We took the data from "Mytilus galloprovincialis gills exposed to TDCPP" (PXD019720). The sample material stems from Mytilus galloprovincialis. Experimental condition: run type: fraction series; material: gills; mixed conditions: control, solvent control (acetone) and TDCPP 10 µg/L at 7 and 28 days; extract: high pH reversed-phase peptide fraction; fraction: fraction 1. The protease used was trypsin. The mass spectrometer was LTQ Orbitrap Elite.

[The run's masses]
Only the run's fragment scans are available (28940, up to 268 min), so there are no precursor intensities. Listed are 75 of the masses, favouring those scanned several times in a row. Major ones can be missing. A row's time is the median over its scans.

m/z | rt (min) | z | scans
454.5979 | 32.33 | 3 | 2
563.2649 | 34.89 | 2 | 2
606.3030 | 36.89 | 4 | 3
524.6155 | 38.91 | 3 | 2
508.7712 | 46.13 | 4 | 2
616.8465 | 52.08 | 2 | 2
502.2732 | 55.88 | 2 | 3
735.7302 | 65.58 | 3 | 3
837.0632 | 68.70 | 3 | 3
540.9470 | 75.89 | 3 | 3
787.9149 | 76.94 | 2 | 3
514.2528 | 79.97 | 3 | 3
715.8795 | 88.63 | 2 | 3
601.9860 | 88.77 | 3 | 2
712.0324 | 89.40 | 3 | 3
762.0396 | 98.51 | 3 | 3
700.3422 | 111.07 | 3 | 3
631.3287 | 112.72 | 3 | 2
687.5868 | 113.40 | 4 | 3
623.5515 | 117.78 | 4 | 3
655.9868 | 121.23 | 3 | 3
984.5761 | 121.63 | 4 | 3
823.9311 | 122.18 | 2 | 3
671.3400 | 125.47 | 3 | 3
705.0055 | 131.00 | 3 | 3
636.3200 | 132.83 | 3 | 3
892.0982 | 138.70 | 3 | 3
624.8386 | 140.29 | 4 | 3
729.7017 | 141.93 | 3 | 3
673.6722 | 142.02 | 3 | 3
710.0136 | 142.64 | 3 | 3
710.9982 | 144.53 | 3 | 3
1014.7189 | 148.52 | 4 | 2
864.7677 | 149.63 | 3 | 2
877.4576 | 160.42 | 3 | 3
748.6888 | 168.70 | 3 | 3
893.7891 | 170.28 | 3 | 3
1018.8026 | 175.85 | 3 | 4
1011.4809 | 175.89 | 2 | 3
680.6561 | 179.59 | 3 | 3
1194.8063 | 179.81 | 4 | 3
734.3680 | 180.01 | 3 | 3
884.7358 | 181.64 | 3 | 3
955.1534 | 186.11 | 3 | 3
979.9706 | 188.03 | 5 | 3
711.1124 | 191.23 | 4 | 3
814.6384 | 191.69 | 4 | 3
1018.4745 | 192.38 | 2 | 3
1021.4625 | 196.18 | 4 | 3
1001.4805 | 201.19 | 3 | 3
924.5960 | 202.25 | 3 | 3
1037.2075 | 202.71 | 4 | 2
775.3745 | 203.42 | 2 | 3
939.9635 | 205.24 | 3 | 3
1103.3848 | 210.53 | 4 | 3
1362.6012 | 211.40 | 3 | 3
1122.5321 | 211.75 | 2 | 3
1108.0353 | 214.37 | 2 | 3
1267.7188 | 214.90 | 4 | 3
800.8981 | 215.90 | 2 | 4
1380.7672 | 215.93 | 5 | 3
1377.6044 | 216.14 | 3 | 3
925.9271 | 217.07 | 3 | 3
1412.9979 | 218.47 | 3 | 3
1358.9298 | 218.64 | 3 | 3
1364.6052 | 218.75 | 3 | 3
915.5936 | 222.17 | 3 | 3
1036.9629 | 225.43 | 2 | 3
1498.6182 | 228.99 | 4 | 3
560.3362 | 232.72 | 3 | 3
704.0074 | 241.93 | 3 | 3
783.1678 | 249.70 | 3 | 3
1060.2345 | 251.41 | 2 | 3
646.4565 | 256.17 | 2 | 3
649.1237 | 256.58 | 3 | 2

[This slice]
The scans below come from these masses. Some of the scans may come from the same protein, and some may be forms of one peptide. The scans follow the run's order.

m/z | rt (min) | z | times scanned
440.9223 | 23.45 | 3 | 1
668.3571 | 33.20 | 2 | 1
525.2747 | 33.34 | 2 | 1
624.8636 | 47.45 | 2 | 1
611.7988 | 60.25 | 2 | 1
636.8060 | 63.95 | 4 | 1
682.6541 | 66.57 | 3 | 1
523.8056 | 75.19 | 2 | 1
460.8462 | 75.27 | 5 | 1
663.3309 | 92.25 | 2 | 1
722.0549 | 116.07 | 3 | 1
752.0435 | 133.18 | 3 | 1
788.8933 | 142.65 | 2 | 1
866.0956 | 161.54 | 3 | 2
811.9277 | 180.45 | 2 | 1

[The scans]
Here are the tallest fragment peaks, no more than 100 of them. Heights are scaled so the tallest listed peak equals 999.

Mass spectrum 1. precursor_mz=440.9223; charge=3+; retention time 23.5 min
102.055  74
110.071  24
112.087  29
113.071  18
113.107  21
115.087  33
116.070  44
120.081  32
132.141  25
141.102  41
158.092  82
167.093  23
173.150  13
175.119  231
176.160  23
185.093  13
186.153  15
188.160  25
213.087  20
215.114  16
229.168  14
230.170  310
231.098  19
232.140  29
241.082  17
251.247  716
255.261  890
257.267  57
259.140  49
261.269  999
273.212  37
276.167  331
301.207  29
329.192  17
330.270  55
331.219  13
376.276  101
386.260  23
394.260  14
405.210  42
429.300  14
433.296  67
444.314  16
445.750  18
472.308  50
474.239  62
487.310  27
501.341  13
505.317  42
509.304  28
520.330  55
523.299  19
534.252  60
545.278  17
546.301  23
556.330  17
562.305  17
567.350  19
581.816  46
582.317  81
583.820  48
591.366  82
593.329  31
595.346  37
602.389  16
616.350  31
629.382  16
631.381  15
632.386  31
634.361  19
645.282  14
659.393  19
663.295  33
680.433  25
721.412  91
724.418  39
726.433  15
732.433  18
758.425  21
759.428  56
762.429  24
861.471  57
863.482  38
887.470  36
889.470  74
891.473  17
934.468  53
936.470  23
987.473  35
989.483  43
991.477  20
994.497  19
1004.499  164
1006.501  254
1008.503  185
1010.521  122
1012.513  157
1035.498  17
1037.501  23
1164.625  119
Possible identities:
1) [TMT6plex]-AK[TMT6plex]EEETR, probability 90%
Matched peaks:
276.17 → y2+
230.17 → intact tag
175.12 → y1+
158.09 → y1-NH3+
102.06 → E immonium
534.25 → y4+
259.14 → y2-NH3+
405.21 → y3+
273.21 → a1+
663.30 → y5+
301.21 → b1+
112.09 → R-NH3 immonium
523.30 → b5++
645.28 → y5-H2O+
394.26 → b3++

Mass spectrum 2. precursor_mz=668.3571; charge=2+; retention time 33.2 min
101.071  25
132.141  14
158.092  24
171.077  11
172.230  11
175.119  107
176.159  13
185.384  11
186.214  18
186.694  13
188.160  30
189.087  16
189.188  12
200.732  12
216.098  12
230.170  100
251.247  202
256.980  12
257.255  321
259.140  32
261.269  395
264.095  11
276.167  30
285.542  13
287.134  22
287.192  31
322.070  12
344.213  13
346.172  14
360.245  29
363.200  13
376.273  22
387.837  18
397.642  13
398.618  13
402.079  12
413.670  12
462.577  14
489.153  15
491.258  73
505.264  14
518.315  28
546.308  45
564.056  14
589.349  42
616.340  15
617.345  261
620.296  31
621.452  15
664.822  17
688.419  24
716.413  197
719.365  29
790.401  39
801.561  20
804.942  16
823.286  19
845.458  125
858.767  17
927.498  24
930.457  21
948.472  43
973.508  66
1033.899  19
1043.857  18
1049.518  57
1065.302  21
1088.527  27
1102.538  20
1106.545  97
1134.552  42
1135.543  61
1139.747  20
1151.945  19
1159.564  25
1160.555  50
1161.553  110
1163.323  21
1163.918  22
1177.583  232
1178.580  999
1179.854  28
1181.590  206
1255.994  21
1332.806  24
Possible identities:
1) [TMT6plex]-GTGTAVEQSTR, probability 99%
Matched peaks:
617.35 → b5+
716.41 → b6+
845.46 → b7+
175.12 → y1+
230.17 → intact tag
491.26 → y4+
973.51 → b8+
1049.52 → y10+
546.31 → b4+
948.47 → y9+
589.35 → a5+
790.40 → y7+
259.14 → y2-NH3+
287.19 → b1+
620.30 → y5+
276.17 → y2+
360.25 → a2+
719.37 → y6+
518.32 → a4+
101.07 → Q immonium
688.42 → a6+
158.09 → y1-NH3+
930.46 → y9-H2O+
346.17 → y3-NH3+
363.20 → y3+

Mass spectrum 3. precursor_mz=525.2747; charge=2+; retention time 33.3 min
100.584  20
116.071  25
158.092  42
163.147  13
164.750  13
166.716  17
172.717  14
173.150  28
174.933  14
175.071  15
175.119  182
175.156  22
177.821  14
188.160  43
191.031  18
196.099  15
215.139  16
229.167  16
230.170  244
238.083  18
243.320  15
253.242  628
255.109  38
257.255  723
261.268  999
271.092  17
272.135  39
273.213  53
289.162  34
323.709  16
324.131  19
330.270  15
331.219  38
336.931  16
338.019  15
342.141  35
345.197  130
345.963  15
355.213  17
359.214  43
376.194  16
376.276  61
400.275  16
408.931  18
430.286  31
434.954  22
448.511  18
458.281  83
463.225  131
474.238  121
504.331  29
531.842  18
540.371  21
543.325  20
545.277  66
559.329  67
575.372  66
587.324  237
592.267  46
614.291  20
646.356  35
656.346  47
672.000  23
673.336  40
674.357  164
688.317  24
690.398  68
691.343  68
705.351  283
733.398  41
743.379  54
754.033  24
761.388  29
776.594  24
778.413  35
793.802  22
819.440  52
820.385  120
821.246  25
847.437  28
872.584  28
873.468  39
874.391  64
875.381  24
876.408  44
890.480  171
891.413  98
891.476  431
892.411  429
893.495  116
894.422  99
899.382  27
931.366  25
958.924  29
Possible identities:
1) [TMT6plex]-DLESSNR, probability 99%
Matched peaks:
705.35 → y6+
230.17 → intact tag
587.32 → b3+
175.12 → y1+
674.36 → b4+
463.23 → y4+
345.20 → b1+
458.28 → b2+
559.33 → a3+
743.38 → b5-H2O+
656.35 → b4-H2O+
592.27 → y5+
158.09 → y1-NH3+
733.40 → a5+
272.14 → y2-NH3+
646.36 → a4+
289.16 → y2+
430.29 → a2+
761.39 → b5+
376.19 → y3+

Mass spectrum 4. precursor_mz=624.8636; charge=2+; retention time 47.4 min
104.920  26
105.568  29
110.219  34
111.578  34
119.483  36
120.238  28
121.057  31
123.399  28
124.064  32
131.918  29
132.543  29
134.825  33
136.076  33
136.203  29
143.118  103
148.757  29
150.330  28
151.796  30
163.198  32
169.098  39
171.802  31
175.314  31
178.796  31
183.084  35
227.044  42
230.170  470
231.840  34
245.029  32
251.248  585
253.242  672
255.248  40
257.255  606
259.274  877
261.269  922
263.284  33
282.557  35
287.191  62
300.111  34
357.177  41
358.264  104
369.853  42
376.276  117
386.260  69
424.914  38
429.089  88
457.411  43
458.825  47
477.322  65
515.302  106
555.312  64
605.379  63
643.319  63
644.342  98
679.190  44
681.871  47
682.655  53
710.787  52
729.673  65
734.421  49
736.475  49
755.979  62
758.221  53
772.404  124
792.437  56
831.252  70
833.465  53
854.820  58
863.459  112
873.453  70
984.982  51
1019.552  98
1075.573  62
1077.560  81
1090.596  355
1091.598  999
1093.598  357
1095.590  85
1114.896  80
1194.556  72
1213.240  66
Possible identities:
1) [TMT6plex]-GVEEQTK[TMT6plex], probability 90%
Matched peaks:
230.17 → intact tag
772.40 → b5+
376.28 → y1+
863.46 → y5+
515.30 → b3+
358.26 → a2+
644.34 → b4+
873.45 → b6+
386.26 → b2+
477.32 → y2+
605.38 → y3+
287.19 → b1+
734.42 → y4+

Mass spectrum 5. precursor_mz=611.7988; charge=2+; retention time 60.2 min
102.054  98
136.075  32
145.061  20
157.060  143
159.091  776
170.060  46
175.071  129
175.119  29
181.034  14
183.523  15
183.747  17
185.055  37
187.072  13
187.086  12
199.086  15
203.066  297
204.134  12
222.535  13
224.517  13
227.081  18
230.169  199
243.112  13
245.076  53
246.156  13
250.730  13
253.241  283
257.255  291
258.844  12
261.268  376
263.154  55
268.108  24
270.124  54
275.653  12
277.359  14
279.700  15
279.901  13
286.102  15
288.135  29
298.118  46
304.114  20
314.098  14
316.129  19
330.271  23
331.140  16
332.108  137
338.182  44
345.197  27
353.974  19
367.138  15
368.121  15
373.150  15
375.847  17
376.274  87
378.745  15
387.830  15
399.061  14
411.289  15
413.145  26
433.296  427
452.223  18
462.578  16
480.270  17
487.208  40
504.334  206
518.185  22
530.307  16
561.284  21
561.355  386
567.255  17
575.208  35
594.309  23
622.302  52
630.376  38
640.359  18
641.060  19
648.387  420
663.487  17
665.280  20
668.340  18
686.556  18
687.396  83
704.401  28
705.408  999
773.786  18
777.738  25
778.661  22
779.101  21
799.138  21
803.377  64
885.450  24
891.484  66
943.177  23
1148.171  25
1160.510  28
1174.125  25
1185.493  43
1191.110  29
Possible identities:
1) SDEWGSGAGK[TMT6plex], probability 99%
Matched peaks:
705.41 → y6+
159.09 → W immonium
433.30 → y2+
648.39 → y5+
561.36 → y4+
203.07 → b2+
504.33 → y3+
230.17 → intact tag
332.11 → b3+
175.07 → a2+
102.05 → E immonium
376.27 → y1+
687.40 → y6-H2O+
891.48 → y7+
245.08 → int. DE
298.12 → int. EW-H2O
630.38 → y5-H2O+
185.06 → b2-H2O+
575.21 → b5+
288.14 → int. EW-CO
518.19 → b4+
145.06 → int. GS
304.11 → a3+
316.13 → int. EW
331.14 → int. WGS
373.15 → int. EWG
314.10 → b3-H2O+

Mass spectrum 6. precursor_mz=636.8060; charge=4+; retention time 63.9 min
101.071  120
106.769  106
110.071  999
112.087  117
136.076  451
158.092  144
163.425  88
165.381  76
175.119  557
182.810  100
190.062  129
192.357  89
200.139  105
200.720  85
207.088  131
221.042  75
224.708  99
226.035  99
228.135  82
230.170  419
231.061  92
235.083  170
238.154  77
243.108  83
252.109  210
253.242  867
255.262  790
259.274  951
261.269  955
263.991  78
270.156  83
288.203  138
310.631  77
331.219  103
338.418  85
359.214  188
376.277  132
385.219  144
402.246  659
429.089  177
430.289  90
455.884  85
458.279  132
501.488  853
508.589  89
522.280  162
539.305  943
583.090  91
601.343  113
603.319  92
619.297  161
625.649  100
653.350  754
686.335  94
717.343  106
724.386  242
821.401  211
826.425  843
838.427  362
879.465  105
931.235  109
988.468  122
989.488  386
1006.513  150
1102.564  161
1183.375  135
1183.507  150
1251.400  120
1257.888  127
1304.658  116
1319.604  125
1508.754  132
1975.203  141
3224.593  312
Possible identities:
1) [TMT6plex]-EVNRDYINQDDDNANHNLR, probability 99%
Matched peaks:
110.07 → H immonium
539.31 → y4+
826.43 → b5-NH3+
653.35 → y5+
402.25 → y3+
175.12 → y1+
136.08 → Y immonium
230.17 → intact tag
989.49 → b6-NH3+
838.43 → y7+
724.39 → y6+
821.40 → y7-NH3+
252.11 → int. NH
359.21 → b1+
522.28 → y4-NH3+
1102.56 → b7-NH3+
1183.51 → y10+
1006.51 → b6+
385.22 → y3-NH3+
158.09 → y1-NH3+
288.20 → y2+
458.28 → b2+
101.07 → Q immonium
112.09 → R-NH3 immonium
200.14 → int. IN-CO
331.22 → a1+
231.06 → int. DD
430.29 → a2+
243.11 → int. NQ
270.16 → y4++
228.14 → int. IN

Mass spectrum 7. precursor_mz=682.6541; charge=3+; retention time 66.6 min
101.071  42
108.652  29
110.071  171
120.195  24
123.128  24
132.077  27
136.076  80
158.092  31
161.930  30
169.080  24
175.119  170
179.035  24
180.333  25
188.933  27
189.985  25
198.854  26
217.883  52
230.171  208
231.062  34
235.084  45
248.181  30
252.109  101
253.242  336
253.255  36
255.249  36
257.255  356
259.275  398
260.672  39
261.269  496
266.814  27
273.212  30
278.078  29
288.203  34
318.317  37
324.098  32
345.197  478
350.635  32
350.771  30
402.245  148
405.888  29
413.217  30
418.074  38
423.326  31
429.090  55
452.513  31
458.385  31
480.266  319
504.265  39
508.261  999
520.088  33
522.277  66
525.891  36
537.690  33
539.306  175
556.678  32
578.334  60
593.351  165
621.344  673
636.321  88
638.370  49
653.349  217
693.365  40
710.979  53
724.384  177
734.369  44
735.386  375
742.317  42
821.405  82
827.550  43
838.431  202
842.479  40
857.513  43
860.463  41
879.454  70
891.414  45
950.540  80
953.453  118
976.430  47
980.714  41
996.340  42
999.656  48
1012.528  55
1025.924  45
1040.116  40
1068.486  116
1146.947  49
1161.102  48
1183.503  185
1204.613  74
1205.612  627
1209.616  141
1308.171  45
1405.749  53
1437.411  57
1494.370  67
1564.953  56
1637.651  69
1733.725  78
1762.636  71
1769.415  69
Relative to scan 6, this peptide measures about 498.25 Da lighter. The peaks in common include that scan's y1+, y2+, y3+, y4+, y5+, y6+, y7+ and y10+. Shifted by that mass: that scan's b6+ to 508.26 (b2+ here).
Possible identities:
1) [TMT6plex]-DYINQDDDNANHNLR, probability 99%
Matched peaks:
508.26 → b2+
621.34 → b3+
345.20 → b1+
735.39 → b4+
480.27 → a2+
653.35 → y5+
230.17 → intact tag
838.43 → y7+
1183.50 → y10+
724.38 → y6+
539.31 → y4+
110.07 → H immonium
175.12 → y1+
593.35 → a3+
402.25 → y3+
953.45 → y8+
1068.49 → y9+
252.11 → int. NH
636.32 → y5-NH3+
821.41 → y7-NH3+
136.08 → Y immonium
522.28 → y4-NH3+
101.07 → Q immonium
288.20 → y2+
231.06 → int. DD
158.09 → y1-NH3+

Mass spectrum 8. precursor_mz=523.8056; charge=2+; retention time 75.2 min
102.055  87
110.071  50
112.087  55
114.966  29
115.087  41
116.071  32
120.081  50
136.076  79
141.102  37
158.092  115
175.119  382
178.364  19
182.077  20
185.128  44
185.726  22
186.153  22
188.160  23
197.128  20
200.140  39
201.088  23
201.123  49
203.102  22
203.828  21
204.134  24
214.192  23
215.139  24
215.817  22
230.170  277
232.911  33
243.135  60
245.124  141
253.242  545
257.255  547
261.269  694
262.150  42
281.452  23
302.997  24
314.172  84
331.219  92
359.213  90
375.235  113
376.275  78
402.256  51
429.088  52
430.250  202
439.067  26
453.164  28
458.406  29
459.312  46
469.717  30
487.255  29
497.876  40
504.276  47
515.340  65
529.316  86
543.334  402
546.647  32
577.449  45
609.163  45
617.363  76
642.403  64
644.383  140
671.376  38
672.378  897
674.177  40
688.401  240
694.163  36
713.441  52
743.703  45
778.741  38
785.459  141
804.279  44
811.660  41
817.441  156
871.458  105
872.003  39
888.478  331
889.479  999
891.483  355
Possible identities:
1) [TMT6plex]-EALEISR, probability 99%
Matched peaks:
672.38 → b4+
543.33 → b3+
175.12 → y1+
230.17 → intact tag
688.40 → y6+
430.25 → b2+
245.12 → y2-NH3+
785.46 → b5+
644.38 → a4+
158.09 → y1-NH3+
375.24 → y3+
331.22 → a1+
359.21 → b1+
102.06 → E immonium
314.17 → int. ALE
617.36 → y5+
515.34 → a3+
112.09 → R-NH3 immonium
402.26 → a2+
504.28 → y4+
262.15 → y2+
671.38 → y6-NH3+
487.26 → y4-NH3+

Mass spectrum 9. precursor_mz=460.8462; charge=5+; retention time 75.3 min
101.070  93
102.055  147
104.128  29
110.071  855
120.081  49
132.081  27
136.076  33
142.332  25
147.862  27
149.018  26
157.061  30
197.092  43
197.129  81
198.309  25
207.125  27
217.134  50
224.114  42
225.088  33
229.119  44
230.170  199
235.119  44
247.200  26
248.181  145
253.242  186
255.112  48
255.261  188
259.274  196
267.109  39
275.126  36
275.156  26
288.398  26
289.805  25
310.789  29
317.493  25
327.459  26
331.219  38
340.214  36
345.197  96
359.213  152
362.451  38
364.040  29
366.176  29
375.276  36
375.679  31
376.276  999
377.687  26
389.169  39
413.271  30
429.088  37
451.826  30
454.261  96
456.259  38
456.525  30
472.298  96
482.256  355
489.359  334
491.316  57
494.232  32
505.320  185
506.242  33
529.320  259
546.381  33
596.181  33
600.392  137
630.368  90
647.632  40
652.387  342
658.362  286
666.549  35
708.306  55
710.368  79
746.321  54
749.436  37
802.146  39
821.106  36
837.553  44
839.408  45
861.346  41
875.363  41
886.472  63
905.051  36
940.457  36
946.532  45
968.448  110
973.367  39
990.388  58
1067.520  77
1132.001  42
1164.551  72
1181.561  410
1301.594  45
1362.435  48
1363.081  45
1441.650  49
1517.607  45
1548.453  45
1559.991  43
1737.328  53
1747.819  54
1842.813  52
Possible identities:
1) [TMT6plex]-DHLDEEVNHHEVQIK[TMT6plex], probability 99%
Matched peaks:
376.28 → y1+
110.07 → H immonium
1181.56 → b8+
482.26 → b2+
489.36 → y2+
230.17 → intact tag
102.06 → E immonium
600.39 → y3-NH3+
968.45 → b6+
454.26 → a2+
345.20 → b1+
101.07 → Q immonium
710.37 → b4+
1067.52 → b7+
1301.59 → b9-NH3+
839.41 → b5+
229.12 → int. LD
389.17 → int. NHH
267.11 → int. HE
275.13 → int. HH
940.46 → a6+
494.23 → int. HEVQ
366.18 → int. HLD

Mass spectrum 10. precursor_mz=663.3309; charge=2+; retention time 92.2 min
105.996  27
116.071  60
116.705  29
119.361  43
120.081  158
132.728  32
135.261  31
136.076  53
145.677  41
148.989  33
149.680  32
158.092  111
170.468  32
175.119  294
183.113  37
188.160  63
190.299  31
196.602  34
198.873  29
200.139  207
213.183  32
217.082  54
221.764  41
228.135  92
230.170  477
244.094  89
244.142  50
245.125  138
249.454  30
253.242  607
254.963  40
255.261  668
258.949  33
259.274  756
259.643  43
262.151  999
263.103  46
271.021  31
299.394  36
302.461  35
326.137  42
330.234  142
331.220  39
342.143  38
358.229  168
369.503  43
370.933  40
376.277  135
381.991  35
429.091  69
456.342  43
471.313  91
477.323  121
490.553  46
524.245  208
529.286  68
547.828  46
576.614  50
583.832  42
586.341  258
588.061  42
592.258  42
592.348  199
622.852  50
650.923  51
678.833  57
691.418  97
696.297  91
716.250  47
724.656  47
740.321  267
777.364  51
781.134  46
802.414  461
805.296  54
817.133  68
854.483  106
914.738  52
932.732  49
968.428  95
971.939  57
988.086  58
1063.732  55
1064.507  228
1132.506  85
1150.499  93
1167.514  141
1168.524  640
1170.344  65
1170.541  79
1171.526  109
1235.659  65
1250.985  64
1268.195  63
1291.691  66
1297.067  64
Possible identities:
1) [TMT6plex]-QLDTDFDSR, probability 99%
Matched peaks:
262.15 → y2+
230.17 → intact tag
802.41 → b5+
175.12 → y1+
740.32 → y6+
586.34 → b3+
1064.51 → b7+
524.25 → y4+
358.23 → b1+
120.08 → F immonium
330.23 → a1+
245.13 → y2-NH3+
158.09 → y1-NH3+
968.43 → y8+
471.31 → b2+
244.14 → y2-H2O+

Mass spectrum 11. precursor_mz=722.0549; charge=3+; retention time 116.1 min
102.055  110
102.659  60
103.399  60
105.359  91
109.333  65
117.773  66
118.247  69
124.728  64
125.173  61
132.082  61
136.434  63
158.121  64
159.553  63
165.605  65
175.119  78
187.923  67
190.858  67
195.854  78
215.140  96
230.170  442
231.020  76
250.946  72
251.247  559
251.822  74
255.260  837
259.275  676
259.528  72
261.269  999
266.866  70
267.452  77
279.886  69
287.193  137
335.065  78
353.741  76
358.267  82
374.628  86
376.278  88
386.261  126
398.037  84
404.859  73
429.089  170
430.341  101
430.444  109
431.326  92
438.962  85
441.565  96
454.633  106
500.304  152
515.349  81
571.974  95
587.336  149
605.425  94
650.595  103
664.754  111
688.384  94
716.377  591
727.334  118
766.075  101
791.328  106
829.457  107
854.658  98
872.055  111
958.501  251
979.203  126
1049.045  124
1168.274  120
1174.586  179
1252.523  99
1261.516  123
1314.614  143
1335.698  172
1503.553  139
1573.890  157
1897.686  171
Possible identities:
1) [TMT6plex]-GVNSELESELEDTRK[TMT6plex], probability 99%
Matched peaks:
716.38 → b5+
230.17 → intact tag
958.50 → b7+
1174.59 → b9+
1335.70 → y9+
500.30 → b3+
587.34 → b4+
287.19 → b1+
386.26 → b2+
102.06 → E immonium
829.46 → b6+
688.38 → a5+
376.28 → y1+
358.27 → a2+
515.35 → y2-NH3+

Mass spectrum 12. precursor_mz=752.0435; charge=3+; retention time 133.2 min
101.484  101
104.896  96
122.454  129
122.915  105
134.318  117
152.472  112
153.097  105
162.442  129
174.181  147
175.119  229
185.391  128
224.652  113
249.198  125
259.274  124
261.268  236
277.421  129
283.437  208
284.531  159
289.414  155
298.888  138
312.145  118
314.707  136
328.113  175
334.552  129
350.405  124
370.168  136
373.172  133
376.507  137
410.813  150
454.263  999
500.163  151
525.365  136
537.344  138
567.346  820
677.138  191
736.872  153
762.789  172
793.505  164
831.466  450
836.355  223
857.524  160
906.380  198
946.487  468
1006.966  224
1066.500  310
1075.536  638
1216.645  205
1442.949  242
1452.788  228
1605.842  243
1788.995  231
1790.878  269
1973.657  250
Possible identities:
1) [TMT6plex]-SHLPDDGDLEDLNSLTQR, probability 90%
Matched peaks:
454.26 → b2+
567.35 → b3+
1075.54 → y9+
946.49 → y8+
831.47 → y7+
1066.50 → b8+
175.12 → y1+
328.11 → int. PDD
500.16 → int. PDDGD

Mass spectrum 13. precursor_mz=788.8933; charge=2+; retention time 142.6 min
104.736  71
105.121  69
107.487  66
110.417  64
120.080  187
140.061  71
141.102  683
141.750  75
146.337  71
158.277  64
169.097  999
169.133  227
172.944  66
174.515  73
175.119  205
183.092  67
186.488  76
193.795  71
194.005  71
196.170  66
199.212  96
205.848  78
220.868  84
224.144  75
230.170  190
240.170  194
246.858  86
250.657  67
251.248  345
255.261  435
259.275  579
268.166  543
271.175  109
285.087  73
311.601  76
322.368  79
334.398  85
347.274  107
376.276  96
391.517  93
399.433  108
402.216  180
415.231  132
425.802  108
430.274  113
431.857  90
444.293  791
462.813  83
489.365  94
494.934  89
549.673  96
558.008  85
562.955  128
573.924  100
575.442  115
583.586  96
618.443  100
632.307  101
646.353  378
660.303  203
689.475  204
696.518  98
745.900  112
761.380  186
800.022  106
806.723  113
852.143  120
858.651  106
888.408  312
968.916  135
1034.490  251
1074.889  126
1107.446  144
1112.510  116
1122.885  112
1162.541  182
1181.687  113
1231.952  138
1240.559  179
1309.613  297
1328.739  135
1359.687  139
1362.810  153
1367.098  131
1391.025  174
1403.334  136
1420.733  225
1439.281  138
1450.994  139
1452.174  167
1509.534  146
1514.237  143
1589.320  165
Possible identities: not identified

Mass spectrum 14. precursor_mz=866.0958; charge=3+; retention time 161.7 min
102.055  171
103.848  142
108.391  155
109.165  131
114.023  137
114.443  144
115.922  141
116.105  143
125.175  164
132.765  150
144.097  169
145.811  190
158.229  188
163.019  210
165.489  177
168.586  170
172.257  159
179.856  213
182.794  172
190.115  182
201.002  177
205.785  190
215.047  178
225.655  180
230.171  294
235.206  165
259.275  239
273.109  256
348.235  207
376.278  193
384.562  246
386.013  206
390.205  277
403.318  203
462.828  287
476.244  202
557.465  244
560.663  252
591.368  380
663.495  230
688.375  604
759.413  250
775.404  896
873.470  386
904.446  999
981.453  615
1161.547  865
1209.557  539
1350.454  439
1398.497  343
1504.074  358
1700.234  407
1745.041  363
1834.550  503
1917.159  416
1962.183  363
Possible identities:
1) [TMT6plex]-IDTESEQELLDIDDC[Carbamidomethyl]SQK[TMT6plex], probability 90%
Matched peaks:
904.45 → b6+
775.40 → b5+
1161.55 → b8+
981.45 → y6+
688.38 → b4+
1209.56 → y8+
591.37 → y3+
230.17 → intact tag
376.28 → y1+
102.06 → E immonium

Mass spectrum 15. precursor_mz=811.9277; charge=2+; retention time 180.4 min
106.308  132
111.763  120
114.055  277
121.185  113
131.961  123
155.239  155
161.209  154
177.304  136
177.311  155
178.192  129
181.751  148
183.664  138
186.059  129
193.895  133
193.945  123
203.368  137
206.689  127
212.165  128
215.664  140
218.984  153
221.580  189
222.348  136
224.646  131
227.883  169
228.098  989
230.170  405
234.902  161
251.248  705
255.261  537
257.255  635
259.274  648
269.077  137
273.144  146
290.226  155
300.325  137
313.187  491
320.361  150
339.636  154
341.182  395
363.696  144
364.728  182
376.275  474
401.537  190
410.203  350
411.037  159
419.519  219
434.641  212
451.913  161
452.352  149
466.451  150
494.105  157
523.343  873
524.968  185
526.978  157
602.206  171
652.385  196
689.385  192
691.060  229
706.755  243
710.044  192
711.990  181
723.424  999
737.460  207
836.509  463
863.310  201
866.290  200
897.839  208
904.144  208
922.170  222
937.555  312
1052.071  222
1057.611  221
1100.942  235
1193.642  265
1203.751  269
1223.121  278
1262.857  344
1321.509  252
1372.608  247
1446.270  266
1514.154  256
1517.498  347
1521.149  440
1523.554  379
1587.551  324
Possible identities:
1) [Acetyl]-ANLSEETIAEFK[TMT6plex], probability 99%
Matched peaks:
723.42 → y4+
228.10 → b2+
523.34 → y2+
313.19 → a3+
376.28 → y1+
836.51 → y5+
230.17 → intact tag
341.18 → b3+
410.20 → b4-H2O+
937.56 → y6+
114.06 → b1+
652.39 → y3+

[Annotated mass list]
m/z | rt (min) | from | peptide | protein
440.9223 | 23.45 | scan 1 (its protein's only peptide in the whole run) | [TMT6plex]-AK[TMT6plex]EEETR | EGF-like domain-containing protein (A0A8B6FFI7) (rests on one peptide)
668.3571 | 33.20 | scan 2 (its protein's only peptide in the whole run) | [TMT6plex]-GTGTAVEQSTR | L-gulonate 3-dehydrogenase (A0A8B6BG73) (rests on one peptide)
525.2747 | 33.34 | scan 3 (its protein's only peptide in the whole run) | [TMT6plex]-DLESSNR | Glucose-6-phosphate 1-dehydrogenase (A0A8B6F4F8) (rests on one peptide)
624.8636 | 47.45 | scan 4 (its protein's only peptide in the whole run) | [TMT6plex]-GVEEQTK[TMT6plex] | E3 ubiquitin-protein ligase (A0A8B6GSM7) (rests on one peptide)
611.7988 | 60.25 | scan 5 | SDEWGSGAGK[TMT6plex] | ATP synthase F1 subunit epsilon (A0A8B6EGJ2)
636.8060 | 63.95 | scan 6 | [TMT6plex]-EVNRDYINQDDDNANHNLR | Nicotinamide mononucleotide adenylyltransferase (A0A8B6DZF1)
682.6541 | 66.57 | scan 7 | [TMT6plex]-DYINQDDDNANHNLR | Nicotinamide mononucleotide adenylyltransferase (A0A8B6DZF1)
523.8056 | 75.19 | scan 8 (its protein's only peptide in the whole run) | [TMT6plex]-EALEISR | Nesprin-1 (A0A8B6BKF2) (rests on one peptide)
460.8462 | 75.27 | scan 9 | [TMT6plex]-DHLDEEVNHHEVQIK[TMT6plex] | ATP synthase F1 subunit epsilon (A0A8B6EGJ2)
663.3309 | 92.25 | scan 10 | [TMT6plex]-QLDTDFDSR | Calponin-homology (CH) domain-containing protein (A0A8B6E5J1)
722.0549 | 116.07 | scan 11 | [TMT6plex]-GVNSELESELEDTRK[TMT6plex] | Calponin-homology (CH) domain-containing protein (A0A8B6E5J1)
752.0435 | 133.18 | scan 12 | [TMT6plex]-SHLPDDGDLEDLNSLTQR | Calponin-homology (CH) domain-containing protein (A0A8B6E5J1)
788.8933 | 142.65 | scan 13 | unassigned | -
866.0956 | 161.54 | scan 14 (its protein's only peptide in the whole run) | [TMT6plex]-IDTESEQELLDIDDC[Carbamidomethyl]SQK[TMT6plex] | Ig-like domain-containing protein (A0A8B6BXG5) (rests on one peptide)
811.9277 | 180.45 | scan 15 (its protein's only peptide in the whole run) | [Acetyl]-ANLSEETIAEFK[TMT6plex] | EF-hand domain-containing protein (A0A8B6EFT4) (rests on one peptide)

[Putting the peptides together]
- Scans 5 and 9: 2 peptides of ATP synthase F1 subunit epsilon (MGAL_10B018204, A0A8B6EGJ2). These scans cover residues 2-11 and 51-65 of its 95 residues.
- Scans 6 and 7: 2 peptides of Nicotinamide mononucleotide adenylyltransferase (MGAL_10B009815, A0A8B6DZF1). These scans cover residues 124-142 of its 157 residues.
- Scans 10, 11 and 12: 3 peptides of Calponin-homology (CH) domain-containing protein (MGAL_10B064526, A0A8B6E5J1). These scans cover residues 132-140, 741-758 and 989-1003 of its 1630 residues.